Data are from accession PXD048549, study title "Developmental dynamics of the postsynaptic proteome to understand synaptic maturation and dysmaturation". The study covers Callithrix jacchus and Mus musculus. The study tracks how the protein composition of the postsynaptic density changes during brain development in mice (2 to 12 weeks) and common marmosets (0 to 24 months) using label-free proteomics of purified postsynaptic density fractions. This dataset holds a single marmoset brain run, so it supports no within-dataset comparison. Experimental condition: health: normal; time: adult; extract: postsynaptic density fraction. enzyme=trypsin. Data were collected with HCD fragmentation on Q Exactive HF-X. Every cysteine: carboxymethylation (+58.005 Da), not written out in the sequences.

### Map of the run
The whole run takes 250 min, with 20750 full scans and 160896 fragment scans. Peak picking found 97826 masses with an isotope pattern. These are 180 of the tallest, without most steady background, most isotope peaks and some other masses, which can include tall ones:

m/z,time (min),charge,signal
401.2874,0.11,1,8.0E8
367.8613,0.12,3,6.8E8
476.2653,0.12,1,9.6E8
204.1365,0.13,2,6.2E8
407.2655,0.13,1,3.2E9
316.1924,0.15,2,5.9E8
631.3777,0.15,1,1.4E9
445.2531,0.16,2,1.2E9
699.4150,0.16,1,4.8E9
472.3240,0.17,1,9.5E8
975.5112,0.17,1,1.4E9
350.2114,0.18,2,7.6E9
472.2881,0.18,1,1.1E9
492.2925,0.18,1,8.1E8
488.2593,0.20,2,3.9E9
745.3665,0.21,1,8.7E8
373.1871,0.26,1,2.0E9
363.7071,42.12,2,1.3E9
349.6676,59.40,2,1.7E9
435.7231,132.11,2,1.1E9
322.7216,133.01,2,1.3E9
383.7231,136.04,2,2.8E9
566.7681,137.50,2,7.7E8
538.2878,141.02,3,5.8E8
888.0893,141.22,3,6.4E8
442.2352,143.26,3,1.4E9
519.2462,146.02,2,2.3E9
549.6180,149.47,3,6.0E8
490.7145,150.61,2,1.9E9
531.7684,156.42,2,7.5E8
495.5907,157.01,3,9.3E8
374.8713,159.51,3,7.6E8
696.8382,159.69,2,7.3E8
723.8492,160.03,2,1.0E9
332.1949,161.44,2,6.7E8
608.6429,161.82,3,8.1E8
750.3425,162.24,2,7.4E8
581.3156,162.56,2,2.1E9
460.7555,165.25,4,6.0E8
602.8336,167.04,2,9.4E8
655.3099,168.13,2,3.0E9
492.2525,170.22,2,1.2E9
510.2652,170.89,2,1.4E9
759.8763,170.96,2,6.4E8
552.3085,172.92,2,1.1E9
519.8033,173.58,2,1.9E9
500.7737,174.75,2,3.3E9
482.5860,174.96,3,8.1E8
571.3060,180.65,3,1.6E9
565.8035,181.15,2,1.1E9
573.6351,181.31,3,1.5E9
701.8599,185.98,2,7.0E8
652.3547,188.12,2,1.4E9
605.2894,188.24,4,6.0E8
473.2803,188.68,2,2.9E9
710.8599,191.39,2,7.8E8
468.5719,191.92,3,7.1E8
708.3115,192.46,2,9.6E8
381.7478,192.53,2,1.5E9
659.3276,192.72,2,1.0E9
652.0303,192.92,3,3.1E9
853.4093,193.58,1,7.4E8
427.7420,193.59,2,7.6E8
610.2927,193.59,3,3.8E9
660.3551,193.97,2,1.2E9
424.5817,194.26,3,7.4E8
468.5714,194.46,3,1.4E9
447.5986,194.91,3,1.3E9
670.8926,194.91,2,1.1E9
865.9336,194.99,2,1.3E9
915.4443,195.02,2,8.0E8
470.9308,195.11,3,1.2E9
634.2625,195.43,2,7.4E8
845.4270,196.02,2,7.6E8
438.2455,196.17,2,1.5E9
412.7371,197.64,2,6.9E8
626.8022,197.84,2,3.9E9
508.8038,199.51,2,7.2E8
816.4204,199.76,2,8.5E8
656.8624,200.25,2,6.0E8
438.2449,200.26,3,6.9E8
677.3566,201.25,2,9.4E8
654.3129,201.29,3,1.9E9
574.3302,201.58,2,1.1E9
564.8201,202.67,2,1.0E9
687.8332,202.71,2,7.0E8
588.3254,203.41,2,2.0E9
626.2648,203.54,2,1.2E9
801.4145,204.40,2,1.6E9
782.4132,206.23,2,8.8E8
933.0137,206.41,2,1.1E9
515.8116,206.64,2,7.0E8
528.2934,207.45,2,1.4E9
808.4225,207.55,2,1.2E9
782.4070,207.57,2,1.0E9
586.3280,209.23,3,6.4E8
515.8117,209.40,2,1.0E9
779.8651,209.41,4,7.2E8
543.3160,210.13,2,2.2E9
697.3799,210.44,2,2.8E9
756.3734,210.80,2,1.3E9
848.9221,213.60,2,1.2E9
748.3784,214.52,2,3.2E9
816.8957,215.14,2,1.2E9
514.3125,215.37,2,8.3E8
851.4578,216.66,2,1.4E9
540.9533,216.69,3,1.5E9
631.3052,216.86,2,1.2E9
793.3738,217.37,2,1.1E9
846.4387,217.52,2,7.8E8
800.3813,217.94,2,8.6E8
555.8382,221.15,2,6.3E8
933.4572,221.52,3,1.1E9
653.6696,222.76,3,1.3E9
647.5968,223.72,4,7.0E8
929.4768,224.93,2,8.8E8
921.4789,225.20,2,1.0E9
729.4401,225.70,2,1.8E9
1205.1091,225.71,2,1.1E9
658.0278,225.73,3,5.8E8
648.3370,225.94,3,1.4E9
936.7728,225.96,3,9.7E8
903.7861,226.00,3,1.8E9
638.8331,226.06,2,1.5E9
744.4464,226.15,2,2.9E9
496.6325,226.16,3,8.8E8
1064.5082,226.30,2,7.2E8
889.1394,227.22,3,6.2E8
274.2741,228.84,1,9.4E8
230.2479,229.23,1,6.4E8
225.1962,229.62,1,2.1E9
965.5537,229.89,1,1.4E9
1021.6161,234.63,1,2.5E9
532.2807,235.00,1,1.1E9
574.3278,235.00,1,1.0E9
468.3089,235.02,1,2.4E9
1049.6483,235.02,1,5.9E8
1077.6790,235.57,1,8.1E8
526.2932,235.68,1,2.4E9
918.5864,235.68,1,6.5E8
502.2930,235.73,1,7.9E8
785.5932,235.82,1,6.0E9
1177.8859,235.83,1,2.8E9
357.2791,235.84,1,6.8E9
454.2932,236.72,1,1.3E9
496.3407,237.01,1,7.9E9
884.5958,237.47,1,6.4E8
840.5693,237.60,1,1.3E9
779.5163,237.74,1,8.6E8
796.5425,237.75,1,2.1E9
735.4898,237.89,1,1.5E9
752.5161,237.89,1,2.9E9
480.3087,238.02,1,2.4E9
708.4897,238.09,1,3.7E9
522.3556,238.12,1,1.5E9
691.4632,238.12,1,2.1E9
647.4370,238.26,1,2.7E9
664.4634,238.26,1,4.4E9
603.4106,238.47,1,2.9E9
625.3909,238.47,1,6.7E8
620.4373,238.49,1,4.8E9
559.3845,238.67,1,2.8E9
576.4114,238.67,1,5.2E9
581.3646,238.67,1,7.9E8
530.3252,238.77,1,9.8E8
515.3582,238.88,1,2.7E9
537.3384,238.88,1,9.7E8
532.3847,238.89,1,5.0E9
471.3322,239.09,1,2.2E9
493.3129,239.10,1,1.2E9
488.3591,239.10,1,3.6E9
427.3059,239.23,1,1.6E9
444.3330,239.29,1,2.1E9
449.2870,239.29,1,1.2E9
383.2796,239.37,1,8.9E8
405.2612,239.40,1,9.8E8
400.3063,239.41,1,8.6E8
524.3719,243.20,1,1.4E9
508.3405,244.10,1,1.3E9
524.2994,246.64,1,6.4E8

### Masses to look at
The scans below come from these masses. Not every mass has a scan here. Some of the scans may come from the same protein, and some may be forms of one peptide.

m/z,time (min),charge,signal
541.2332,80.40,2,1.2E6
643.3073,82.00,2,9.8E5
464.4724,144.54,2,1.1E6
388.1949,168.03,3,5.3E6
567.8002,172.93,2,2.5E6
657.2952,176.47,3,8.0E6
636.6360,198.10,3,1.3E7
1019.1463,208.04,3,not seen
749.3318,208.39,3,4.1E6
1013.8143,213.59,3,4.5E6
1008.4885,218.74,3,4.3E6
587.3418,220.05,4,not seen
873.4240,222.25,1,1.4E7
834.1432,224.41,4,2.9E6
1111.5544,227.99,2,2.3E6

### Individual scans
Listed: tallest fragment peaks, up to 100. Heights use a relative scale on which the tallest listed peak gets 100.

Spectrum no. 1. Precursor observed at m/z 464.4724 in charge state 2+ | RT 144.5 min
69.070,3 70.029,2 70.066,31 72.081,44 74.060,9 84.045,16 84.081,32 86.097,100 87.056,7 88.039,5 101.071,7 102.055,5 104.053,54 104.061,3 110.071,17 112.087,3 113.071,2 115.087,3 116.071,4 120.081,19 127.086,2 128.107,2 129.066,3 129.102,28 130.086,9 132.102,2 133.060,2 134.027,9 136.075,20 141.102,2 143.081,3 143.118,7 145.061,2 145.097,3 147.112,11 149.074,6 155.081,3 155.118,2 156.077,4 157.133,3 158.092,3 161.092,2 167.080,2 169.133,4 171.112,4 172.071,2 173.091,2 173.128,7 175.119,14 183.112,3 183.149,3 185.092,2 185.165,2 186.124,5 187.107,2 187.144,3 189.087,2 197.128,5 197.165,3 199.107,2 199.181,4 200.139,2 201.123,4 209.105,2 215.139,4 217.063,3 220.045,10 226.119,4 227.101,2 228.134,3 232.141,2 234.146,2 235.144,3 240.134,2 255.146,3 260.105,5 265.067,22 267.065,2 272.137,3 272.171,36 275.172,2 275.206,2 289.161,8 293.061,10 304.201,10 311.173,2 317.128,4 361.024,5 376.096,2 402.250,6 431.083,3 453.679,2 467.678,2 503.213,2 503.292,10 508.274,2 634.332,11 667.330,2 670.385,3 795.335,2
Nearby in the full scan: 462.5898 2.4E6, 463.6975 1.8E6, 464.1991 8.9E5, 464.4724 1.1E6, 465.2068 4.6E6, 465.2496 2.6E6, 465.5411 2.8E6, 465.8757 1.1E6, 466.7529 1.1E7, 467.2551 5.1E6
Marked peaks: nothing assigned
Ranked matches: unassigned

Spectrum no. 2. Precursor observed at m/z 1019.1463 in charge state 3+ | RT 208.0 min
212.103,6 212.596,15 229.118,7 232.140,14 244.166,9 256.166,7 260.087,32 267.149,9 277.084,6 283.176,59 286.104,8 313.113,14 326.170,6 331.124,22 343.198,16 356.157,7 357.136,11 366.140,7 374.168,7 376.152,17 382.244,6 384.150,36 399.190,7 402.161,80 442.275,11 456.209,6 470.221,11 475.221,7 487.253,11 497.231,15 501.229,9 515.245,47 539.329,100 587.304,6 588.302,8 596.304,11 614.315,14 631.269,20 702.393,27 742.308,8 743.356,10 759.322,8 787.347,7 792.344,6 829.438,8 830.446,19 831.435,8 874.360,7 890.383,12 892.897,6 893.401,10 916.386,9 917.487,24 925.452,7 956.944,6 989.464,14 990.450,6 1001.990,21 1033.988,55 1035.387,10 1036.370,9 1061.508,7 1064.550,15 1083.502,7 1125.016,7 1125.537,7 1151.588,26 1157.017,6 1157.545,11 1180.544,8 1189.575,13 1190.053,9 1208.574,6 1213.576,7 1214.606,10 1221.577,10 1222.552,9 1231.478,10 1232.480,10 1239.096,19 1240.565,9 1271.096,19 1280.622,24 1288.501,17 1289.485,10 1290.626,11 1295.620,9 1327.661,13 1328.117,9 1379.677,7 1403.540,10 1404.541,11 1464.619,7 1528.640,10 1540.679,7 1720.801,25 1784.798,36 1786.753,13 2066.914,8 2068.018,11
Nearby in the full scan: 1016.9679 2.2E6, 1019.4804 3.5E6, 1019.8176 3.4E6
Marked peaks: 539.329: y5, 402.161: b5, 283.176: int PGK, 1033.988: y18(2+), 515.245: b6, 1784.798: y15, 384.150: b5-18, 260.087: b3, 702.393: y6, 1151.588: y10, 1720.801: y15-64, 917.487: y8, 1280.622: y11, 331.124: b4, 1001.990: y18-64(2+), 1239.096: y22-64(2+), 830.446: y7, 1271.096: y22(2+), 376.152: int VEM(+15.99), 1064.550: y9, 497.231: b6-18, 313.113: b4-18, 614.315: b7, 989.464: b10, 232.140: y2, 1327.661: y23(2+), 890.383: b9, 487.253: a6, 442.275: y4, 596.304: b7-18, 743.356: b8, 1221.577: y21(2+), 893.401: y15(2+) isotope, 1083.502: y19(2+), 374.168: a5, 475.221: int VEM(+15.99)V, 1125.537: b12-18, 1379.677: y12, 256.166: int AAI, 229.118: int VE, 277.084: int EM(+15.99), 1157.017: y20(2+), 956.944: y16(2+), 892.897: y15(2+), 382.244: int VPGK
Ranked matches:
* SGDAAIVEM(+15.99)VPGKPM(+15.99)CVESFSQYPPLGR, probability 99%

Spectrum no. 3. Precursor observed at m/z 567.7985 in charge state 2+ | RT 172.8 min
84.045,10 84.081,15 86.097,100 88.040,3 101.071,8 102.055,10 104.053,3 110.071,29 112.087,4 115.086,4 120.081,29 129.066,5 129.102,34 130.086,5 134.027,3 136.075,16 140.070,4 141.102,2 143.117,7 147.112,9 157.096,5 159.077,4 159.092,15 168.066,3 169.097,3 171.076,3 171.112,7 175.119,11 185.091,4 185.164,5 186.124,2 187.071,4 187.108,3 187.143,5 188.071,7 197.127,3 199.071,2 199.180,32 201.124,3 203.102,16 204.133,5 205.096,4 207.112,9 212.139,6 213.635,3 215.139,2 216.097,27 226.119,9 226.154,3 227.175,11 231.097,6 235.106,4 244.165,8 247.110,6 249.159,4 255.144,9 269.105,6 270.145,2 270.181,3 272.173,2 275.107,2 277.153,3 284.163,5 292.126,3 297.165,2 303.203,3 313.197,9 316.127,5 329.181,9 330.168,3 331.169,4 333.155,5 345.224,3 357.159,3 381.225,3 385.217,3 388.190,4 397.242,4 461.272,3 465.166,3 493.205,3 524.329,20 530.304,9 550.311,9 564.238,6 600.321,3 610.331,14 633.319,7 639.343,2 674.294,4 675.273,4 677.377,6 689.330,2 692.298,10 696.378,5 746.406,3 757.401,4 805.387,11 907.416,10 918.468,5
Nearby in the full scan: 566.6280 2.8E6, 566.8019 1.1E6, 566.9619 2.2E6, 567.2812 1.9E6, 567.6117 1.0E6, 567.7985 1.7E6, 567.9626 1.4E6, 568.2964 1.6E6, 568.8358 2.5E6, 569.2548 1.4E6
Marked peaks: 86.097: imm(L/I), 129.102: y1-18, 199.180: a2, 84.081: imm(K-17), 227.175: b2, 907.416: y9, 147.112: y1, 633.319: y7, 130.086: y1-17, 204.133: y2, 388.190: b3, 303.203: y3, 461.272: y5, 746.406: y8, 88.040: imm(D), 187.108: y2-17, 186.124: y2-18
Ranked matches:
* IICLGDSAVGK isolated at M+1, probability 90%

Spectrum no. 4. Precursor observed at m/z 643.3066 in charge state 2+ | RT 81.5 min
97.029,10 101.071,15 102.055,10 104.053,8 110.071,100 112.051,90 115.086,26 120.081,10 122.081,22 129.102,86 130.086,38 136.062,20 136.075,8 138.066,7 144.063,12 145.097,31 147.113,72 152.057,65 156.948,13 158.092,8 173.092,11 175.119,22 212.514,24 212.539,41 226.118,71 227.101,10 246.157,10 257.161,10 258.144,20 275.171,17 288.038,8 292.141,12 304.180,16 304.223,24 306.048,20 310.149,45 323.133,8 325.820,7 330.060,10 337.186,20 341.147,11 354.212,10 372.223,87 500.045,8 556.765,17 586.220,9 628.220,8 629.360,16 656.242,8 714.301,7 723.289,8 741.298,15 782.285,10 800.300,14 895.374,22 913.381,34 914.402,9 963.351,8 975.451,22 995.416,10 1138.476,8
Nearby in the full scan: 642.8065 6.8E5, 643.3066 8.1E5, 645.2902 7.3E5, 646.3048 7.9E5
Marked peaks: nothing assigned
Ranked matches: unidentified

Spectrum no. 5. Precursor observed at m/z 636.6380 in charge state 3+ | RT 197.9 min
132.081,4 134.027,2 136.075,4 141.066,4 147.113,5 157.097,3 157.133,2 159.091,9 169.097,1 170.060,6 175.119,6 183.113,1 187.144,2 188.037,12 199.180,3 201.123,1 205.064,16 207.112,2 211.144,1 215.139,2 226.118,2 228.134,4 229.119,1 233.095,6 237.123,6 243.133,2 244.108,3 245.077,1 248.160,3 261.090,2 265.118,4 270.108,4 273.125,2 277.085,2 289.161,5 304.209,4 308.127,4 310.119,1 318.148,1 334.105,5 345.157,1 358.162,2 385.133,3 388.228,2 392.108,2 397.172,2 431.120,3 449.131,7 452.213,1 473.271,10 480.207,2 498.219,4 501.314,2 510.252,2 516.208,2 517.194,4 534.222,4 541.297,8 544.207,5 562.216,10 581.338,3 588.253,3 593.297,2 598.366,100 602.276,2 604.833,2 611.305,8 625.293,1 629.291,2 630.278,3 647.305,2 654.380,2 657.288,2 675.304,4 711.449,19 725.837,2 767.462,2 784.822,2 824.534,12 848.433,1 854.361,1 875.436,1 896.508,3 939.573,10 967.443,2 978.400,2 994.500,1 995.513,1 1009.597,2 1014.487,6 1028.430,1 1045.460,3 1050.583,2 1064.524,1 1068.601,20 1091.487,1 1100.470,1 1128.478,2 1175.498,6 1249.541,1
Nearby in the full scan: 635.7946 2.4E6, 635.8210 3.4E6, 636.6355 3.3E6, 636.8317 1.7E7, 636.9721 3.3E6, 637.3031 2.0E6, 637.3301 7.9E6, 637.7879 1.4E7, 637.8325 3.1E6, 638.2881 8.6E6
Marked peaks: 473.271: y4, 159.091: imm(W), 147.113: y1, 228.134: y4-18(2+), 244.108: b2, 248.160: y2, 725.837: y12(2+), 875.436: y7, 345.157: b3
Ranked matches:
* WGTLTDCVVMRDPQTK, probability 90%
Likely co-fragmented peptide: TYIELLPPAEK, charge 2, m/z 637.35; its peaks: 265.118: b2, 541.297: y5, 654.380: y6, 767.462: y7, 896.508: y8, 1009.597: y9

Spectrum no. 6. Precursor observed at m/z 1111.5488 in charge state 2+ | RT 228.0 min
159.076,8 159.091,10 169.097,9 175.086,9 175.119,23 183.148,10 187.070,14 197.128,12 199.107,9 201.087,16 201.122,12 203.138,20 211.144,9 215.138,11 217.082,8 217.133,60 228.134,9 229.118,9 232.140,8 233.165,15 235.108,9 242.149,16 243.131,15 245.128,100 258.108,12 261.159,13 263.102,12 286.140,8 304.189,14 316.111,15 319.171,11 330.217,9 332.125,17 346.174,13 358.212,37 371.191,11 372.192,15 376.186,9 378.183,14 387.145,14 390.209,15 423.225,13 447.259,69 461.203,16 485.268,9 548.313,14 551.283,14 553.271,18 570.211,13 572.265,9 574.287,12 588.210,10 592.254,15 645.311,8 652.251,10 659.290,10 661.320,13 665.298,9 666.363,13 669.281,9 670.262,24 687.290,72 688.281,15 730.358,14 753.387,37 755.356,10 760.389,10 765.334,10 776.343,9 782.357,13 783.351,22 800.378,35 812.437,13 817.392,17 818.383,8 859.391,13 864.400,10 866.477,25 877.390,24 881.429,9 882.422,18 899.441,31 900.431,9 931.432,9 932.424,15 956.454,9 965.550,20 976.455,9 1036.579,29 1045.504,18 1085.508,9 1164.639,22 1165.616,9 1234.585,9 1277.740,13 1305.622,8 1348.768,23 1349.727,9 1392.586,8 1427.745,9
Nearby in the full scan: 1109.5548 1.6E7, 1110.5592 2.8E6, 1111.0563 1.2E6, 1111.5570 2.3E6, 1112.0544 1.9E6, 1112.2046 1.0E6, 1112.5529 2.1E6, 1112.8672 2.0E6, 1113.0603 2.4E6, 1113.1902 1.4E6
Marked peaks: 687.290: b7, 447.259: y4, 358.212: int PFI, 800.378: b8, 899.441: b9, 670.262: b7-17, 783.351: b8-17, 203.138: y2, 882.422: b9-17, 461.203: int DTPF, 316.111: b3, 387.145: b4, 548.313: y5, 187.070: b2, 782.357: b8-18, 346.174: int TPF, 570.211: b6-18, 956.454: b10, 881.429: b9-18, 1085.508: b11, 376.186: int DFL, 669.281: b7-18, 286.140: int VGE, 1305.622: y12-18, 159.076: a2, 645.311: y6-18
Ranked matches:
* DAEASNVLVGEVDFLDTPFIA, probability 99%

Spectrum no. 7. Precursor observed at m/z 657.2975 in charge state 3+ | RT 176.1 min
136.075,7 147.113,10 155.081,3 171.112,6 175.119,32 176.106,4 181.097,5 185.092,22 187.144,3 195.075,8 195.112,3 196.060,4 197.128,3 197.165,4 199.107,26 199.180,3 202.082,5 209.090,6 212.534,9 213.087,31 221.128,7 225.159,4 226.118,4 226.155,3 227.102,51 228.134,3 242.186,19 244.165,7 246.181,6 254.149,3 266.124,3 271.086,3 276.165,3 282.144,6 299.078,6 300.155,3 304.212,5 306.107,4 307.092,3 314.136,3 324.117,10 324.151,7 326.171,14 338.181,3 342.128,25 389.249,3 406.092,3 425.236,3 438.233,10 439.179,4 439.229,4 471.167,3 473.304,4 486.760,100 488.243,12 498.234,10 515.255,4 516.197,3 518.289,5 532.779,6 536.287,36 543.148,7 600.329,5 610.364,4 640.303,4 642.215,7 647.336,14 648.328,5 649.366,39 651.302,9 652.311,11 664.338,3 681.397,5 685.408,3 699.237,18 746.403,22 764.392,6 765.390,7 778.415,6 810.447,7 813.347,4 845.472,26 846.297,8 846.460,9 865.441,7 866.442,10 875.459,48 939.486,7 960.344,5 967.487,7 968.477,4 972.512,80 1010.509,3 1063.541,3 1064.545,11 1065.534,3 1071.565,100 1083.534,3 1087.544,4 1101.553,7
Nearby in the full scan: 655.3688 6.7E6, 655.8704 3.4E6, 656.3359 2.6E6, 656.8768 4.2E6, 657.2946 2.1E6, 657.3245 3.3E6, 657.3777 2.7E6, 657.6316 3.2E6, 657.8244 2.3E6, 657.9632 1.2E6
Marked peaks: 699.237: b6, 147.113: y1, 651.302: p-18(3+), 846.297: b7, 642.215: b5, 543.148: b4, 939.486: y8, 810.447: y7, 246.181: y2, 299.078: b2, 960.344: b8, 681.397: y6, 610.364: y5, 473.304: y4, 1010.509: y9, 271.086: a2, 516.197: b9(2+)
Ranked matches:
* HCDEVGFNAEEAHNIVK, probability 90%
Likely co-fragmented peptide: DPEPPEPLTYR, charge 2, m/z 657.32; its peaks: 175.119: y1, 213.087: b2, 338.181: y2, 342.128: b3, 439.179: b4, 439.229: y3, 649.366: y5, 875.459: y7, 972.512: y8, 1101.553: y9

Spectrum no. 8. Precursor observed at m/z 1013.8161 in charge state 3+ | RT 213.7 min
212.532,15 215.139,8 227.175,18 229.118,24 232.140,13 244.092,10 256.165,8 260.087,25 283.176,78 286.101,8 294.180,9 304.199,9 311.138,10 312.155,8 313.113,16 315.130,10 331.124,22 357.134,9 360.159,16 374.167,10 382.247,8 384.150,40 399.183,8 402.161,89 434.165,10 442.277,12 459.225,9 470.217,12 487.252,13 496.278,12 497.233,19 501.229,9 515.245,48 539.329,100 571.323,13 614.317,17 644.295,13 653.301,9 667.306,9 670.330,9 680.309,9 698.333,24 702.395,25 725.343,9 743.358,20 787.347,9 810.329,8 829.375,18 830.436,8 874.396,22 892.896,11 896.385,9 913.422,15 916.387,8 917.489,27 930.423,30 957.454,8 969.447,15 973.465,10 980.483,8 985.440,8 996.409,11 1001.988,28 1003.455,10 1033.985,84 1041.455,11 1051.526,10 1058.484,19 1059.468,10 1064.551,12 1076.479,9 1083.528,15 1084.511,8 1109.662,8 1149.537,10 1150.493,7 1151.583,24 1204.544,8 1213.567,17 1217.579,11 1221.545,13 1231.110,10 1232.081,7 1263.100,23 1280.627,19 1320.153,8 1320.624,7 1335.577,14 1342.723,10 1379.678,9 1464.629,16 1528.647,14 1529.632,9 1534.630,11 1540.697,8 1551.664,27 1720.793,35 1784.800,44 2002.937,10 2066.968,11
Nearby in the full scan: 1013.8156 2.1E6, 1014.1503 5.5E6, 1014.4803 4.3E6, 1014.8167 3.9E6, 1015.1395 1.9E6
Compared with scan 2, this peptide measures about 15.99 Da lighter. Recurring here: scan 2's y6, y8, y9, y10, y11, y15, y15(2+) and y18(2+). Moved by the same mass, divided by the ion's charge: that scan's b9 to 874.396, b10 to 973.465, y21(2+) to 1213.567, y22(2+) to 1263.100.
Marked peaks: 539.329: y5, 402.161: b5, 1033.985: y18(2+), 283.176: int PGK, 515.245: b6, 1784.800: y15, 384.150: b5-18, 1720.793: y15-64, 1001.988: y18-64(2+), 917.489: y8, 702.395: y6, 260.087: b3, 1151.583: y10, 229.118: int VE, 1263.100: y22(2+), 331.124: b4, 874.396: b9, 743.358: b8, 1280.627: y11, 497.233: b6-18, 1213.567: y21(2+), 614.317: b7, 360.159: int VEM, 313.113: b4-18, 1083.528: y19(2+), 232.140: y2, 487.252: a6, 442.277: y4, 1064.551: y9, 2066.968: y18, 892.896: y15(2+), 1051.526: y19-64(2+), 973.465: b10, 374.167: a5, 244.092: int GDA, 315.130: int GDAA, 725.343: b8-18, 459.225: int VEMV, 256.165: int AAI, 1204.544: y21-18(2+), 1540.697: y13, 382.247: int VPGK
Ranked matches:
* SGDAAIVEMVPGKPM(+15.99)CVESFSQYPPLGR, probability 99%

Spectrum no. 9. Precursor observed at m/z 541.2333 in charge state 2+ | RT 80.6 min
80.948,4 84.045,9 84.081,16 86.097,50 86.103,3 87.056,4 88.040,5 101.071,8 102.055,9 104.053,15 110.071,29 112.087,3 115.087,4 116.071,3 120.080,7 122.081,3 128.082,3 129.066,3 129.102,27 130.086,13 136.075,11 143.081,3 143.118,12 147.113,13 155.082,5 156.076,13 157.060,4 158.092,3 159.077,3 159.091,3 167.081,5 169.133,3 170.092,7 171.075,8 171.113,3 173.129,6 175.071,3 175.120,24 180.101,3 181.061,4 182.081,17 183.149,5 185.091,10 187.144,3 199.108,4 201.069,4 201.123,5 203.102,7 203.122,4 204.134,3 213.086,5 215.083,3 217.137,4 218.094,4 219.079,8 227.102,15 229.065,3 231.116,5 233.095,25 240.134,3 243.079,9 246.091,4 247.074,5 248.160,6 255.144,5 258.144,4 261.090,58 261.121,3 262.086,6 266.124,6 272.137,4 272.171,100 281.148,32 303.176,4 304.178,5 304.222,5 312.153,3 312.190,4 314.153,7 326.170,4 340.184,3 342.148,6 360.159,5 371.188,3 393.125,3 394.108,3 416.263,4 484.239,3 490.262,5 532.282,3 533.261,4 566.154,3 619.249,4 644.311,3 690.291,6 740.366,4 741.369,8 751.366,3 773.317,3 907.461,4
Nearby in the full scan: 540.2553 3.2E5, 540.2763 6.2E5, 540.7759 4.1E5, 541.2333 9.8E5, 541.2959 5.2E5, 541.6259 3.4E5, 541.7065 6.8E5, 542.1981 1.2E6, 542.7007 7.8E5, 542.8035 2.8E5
Marked peaks: nothing assigned
Ranked matches: no reliable match

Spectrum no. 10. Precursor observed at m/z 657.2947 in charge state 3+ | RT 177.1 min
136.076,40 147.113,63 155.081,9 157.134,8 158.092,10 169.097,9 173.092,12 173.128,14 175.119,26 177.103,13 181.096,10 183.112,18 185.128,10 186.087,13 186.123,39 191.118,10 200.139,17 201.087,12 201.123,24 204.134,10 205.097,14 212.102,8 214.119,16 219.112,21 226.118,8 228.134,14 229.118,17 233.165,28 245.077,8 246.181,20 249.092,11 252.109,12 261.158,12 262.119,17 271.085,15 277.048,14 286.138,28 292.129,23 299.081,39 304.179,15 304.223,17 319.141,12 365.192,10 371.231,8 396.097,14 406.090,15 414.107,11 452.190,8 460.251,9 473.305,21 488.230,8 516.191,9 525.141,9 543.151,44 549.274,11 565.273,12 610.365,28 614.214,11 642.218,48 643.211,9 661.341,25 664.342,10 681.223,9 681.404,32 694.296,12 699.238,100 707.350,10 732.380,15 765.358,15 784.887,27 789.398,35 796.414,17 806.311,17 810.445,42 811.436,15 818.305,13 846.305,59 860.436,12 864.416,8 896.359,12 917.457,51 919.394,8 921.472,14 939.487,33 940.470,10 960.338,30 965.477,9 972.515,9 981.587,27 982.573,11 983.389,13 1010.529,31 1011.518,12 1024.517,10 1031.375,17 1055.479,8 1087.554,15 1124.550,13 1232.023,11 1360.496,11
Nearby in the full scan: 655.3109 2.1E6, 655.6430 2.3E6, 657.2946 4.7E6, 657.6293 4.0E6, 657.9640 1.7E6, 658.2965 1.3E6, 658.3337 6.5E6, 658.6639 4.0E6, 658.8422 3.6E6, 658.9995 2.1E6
Same precursor as scan 7. Shared peaks include that scan's y1, y2, y4, y5, y6, y7, y8 and y9.
Marked peaks: 699.238: b6, 147.113: y1, 846.305: b7, 642.218: b5, 543.151: b4, 810.445: y7, 299.081: b2, 939.487: y8, 681.404: y6, 1010.529: y9, 960.338: b8, 286.138: int EVG, 610.365: y5, 473.305: y4, 246.181: y2, 1031.375: b9, 806.311: b14(2+), 271.085: a2, 406.090: int CDE, 396.097: b3-18, 921.472: y8-18, 1124.550: y10, 319.141: int GFN, 414.107: b3, 1360.496: b12, 365.192: int HNI, 525.141: b4-18, 681.223: b6-18, 516.191: b9(2+), 452.190: int EAHN
Ranked matches:
* HCDEVGFNAEEAHNIVK, probability 99%

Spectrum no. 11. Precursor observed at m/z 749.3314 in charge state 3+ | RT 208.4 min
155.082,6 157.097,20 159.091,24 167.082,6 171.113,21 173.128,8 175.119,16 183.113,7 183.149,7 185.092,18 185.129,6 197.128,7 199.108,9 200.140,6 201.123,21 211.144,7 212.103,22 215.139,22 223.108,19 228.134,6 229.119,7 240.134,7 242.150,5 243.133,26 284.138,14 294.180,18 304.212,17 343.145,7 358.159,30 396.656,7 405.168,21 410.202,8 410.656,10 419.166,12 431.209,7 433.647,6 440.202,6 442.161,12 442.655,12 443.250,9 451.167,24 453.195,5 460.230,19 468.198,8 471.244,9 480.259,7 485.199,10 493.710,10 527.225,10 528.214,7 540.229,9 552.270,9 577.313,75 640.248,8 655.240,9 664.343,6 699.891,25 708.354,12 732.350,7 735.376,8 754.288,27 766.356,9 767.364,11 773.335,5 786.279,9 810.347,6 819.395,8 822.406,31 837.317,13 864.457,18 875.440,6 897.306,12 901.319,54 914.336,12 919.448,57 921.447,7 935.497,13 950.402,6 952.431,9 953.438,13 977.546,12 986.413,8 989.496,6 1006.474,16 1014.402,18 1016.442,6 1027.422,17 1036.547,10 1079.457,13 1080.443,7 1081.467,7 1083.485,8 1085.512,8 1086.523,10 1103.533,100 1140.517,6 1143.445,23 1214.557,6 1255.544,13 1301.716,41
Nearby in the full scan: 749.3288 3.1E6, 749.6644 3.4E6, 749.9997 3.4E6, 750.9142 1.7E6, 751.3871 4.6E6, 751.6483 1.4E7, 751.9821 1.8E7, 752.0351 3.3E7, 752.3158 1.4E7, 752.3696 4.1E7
Marked peaks: 1103.533: y9, 577.313: y4, 919.448: y7, 901.319: b8, 822.406: y6, 754.288: b7, 243.133: int LE, 159.091: imm(W), 451.167: b8(2+), 1143.445: b10, 215.139: int LE-28, 212.103: int PN, 157.097: int PS-28, 460.230: y7(2+), 1014.402: b9, 185.092: int PS, 294.180: y2, 1006.474: y8, 284.138: int PW, 1079.457: b10-64, 442.655: b8-17(2+), 708.354: y5, 442.161: b8-18(2+), 1086.523: y9-18 isotope, 527.225: int PSPNM, 552.270: y9(2+), 468.198: b4, 1085.512: y9-18, 640.248: b6, 986.413: a9, 343.145: int PNM, 431.209: int PWF, 480.259: y3, 440.202: a4, 1214.557: y10-18, 167.082: int PS-18
Ranked matches:
* SGWHGDNM(+15.99)LEPSPNMPWFK, probability 99%

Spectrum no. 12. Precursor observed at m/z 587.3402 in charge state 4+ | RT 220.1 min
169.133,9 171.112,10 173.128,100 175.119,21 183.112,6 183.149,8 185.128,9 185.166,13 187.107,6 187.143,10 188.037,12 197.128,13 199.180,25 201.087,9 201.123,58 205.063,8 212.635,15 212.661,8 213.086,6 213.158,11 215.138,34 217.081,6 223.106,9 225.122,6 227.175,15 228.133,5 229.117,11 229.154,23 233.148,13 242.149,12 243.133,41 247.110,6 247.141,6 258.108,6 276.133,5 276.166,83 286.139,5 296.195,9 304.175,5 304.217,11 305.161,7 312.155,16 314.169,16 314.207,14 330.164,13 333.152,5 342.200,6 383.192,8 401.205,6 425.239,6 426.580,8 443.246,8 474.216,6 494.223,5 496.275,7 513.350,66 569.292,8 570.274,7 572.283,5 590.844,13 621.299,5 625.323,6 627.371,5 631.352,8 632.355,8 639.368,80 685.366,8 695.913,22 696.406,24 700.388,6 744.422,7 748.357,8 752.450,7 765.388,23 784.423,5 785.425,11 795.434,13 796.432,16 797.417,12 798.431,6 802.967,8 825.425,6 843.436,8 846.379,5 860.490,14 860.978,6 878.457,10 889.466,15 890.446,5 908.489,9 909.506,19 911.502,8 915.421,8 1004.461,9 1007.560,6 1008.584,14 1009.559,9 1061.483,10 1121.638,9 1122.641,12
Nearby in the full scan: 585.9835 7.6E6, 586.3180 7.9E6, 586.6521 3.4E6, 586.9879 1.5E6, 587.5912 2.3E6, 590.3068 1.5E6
Marked peaks: 173.128: a2, 276.166: y7(3+), 639.368: y11(2+), 513.350: y4, 201.123: b2, 243.133: int LE, 215.138: int TI, 199.180: int LL-28, 695.913: y12(2+), 175.119: y1, 314.169: int LEA, 312.155: int LDT-18, 227.175: int LL, 860.490: y15(2+), 314.207: b3, 590.844: y10(2+), 197.128: int TI-18, 330.164: int LDT, 229.117: int LD, 187.143: int TI-28, 296.195: b3-18, 1121.638: y20-17(2+), 908.489: b17-18(2+), 185.128: int AL, 201.087: int EA, 802.967: y14(2+), 443.246: b4, 843.436: b8, 426.580: y11(3+), 752.450: y13(2+), 496.275: b5-18, 217.081: int DT, 825.425: b8-18, 225.122: int LE-18, 425.239: b4-18, 183.112: b2-18, 401.205: int ALDT, 627.371: b6
Ranked matches:
* SLLEALDTILPPTRPTDKPLR, probability 99%

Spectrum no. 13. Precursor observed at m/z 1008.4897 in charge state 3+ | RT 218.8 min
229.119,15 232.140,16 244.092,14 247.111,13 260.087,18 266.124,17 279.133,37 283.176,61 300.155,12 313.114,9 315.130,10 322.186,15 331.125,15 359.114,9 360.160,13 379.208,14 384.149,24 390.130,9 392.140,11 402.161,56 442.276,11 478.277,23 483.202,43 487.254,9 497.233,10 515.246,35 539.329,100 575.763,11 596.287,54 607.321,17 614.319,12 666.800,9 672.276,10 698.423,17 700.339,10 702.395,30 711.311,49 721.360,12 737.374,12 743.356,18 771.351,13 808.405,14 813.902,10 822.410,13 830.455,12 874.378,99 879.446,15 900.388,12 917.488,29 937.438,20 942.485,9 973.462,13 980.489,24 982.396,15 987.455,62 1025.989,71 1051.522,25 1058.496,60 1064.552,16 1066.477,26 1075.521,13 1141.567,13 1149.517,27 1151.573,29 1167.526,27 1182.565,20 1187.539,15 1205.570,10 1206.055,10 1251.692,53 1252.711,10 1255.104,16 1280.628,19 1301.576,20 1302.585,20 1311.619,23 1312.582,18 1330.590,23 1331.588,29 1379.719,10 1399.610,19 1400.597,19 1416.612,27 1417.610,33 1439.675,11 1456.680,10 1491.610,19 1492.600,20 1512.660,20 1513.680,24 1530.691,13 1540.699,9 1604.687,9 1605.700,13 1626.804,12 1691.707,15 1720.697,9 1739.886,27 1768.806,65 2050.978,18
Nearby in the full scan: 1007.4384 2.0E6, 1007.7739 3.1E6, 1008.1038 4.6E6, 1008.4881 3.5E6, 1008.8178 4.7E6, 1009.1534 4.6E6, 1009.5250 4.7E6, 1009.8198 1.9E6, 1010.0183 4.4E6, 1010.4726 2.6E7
Compared with scan 8, this peptide measures about 15.98 Da lighter. Recurring here: that scan's y4, y5, y6, y8, y9, y10, y11 and y13. Shifted by that mass, divided by the ion's charge: scan 8's y15 to 1768.806, y18 to 2050.978, y18(2+) to 1025.989, y19(2+) to 1075.521, y21(2+) to 1205.570.
Marked peaks: 539.329: y5, 1025.989: y18(2+), 1768.806: y15, 283.176: int PGK, 402.161: b5, 515.246: b6, 702.395: y6, 1331.588: b25-17(2+), 1151.573: y10, 917.488: y8, 384.149: b5-18, 1280.628: y11, 2050.978: y18, 743.356: b8, 260.087: b3, 1255.104: y22(2+), 232.140: y2, 1064.552: y9, 331.125: b4, 244.092: int GDA, 360.160: int VEM, 1075.521: y19(2+), 973.462: b10, 614.319: b7, 830.455: y7, 442.276: y4, 497.233: b6-18, 1205.570: y21(2+), 315.130: int GDAA, 390.130: int CVE, 487.254: a6, 1540.699: y13, 313.114: b4-18
Ranked matches:
* SGDAAIVEMVPGKPMCVESFSQYPPLGR, probability 90%

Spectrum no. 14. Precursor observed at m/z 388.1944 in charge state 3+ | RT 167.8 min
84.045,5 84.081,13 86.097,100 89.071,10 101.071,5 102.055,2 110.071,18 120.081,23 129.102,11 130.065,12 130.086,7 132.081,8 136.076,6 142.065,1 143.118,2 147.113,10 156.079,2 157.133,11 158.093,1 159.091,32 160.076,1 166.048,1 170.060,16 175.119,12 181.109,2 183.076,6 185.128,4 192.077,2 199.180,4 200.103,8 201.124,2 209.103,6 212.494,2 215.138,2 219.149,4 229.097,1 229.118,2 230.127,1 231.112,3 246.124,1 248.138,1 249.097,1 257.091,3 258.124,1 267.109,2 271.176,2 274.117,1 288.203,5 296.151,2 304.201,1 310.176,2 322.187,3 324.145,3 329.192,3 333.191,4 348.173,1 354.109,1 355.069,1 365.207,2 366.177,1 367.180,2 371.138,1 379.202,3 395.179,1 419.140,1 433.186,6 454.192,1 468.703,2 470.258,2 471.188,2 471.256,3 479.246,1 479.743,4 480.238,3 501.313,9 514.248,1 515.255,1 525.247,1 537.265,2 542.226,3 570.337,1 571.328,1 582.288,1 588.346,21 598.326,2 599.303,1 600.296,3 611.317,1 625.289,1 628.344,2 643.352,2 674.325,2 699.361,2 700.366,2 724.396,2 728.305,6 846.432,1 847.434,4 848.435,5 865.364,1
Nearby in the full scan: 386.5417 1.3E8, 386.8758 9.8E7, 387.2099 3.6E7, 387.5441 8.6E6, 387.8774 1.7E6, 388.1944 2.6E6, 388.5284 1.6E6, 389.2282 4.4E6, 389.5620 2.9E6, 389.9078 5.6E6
Marked peaks: 86.097: imm(L/I), 159.091: imm(W), 110.071: imm(H), 84.081: imm(K-17), 129.102: y1-18, 147.113: y1, 130.086: y1-17, 728.305: y5, 136.076: imm(Y), 433.186: y6(2+), 199.180: a2, 542.226: y4, 322.187: int LAH, 468.703: y7(2+), 310.176: y2, 471.188: y3, 395.179: int AHW, 525.247: y8(2+), 865.364: y6, 419.140: int WAC
Ranked matches:
* ILAHWACYK, probability 99%

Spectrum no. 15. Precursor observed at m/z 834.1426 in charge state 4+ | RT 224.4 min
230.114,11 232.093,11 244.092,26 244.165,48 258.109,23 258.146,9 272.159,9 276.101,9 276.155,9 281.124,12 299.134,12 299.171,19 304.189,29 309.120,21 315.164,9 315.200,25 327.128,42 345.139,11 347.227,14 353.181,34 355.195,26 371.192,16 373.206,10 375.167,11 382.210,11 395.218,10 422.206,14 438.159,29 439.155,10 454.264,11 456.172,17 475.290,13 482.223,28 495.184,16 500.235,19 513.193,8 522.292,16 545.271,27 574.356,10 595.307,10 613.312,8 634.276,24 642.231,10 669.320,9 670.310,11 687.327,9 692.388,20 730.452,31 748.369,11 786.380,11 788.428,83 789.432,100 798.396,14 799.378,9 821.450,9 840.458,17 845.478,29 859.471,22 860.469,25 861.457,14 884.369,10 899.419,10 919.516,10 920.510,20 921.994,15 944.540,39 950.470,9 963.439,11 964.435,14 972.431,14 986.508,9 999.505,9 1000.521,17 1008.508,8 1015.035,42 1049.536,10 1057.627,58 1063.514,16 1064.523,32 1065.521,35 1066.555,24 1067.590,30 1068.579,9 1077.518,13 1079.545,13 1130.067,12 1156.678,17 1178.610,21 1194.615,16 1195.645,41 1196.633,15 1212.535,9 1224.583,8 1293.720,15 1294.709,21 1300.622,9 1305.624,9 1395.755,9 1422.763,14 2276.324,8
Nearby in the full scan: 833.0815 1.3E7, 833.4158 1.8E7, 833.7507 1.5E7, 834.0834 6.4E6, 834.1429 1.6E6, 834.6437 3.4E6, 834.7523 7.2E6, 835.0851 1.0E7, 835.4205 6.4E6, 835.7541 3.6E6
Marked peaks: 353.181: b3-18, 482.223: b4-18, 634.276: y5, 500.235: b4, 1194.615: b11-17, 371.192: b3, 422.206: y3, 798.396: b7, 899.419: y7, 884.369: y15(2+), 595.307: b5-18, 258.146: y2-17, 613.312: b5
Ranked matches:
* EIQELGQLTQAVQQCIEAAGHEHQPDM(+15.99)QK, probability 90%
Likely co-fragmented peptide: SALTVQFVQGIFVEK, charge 2, m/z 833.46; its peaks: 272.159: b3, 276.155: y2, 373.206: b4, 522.292: y4, 919.516: y8, 1293.720: y11

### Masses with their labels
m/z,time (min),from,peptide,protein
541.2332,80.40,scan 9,no label,-
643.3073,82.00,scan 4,no label,-
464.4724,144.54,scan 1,no label,-
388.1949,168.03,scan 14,ILAHWACYK,VPS16
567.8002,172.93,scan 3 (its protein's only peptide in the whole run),IICLGDSAVGK isolated at M+1,RABL2B (rests on one peptide)
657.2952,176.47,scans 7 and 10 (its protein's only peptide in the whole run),HCDEVGFNAEEAHNIVK,DYNLT3 (rests on one peptide)
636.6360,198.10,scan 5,WGTLTDCVVMRDPQTK,Hnrnpa3
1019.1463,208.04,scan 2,SGDAAIVEM(+15.99)VPGKPM(+15.99)CVESFSQYPPLGR,Eef1a2
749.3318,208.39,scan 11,SGWHGDNM(+15.99)LEPSPNMPWFK,Eef1a2
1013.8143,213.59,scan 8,SGDAAIVEMVPGKPM(+15.99)CVESFSQYPPLGR,Eef1a2
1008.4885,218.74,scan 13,SGDAAIVEMVPGKPMCVESFSQYPPLGR,Eef1a2
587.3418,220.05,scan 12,SLLEALDTILPPTRPTDKPLR,Eef1a2
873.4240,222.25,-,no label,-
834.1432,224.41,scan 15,EIQELGQLTQAVQQCIEAAGHEHQPDM(+15.99)QK,VPS16
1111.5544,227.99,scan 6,DAEASNVLVGEVDFLDTPFIA,SLC4A4

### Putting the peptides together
- Scans 2, 8, 11, 12 and 13: 3 peptides of Elongation factor 1-alpha 2 (Eef1a2, P62631, Mus musculus). These scans cover residues 194-212, 227-247 and 396-423 of its 463 residues.
- Scans 14 and 15: 2 peptides of Vacuolar protein sorting-associated protein 16 homolog (VPS16, A0A8I3W8I7). These scans cover residues 408-436 and 523-531 of its 878 residues.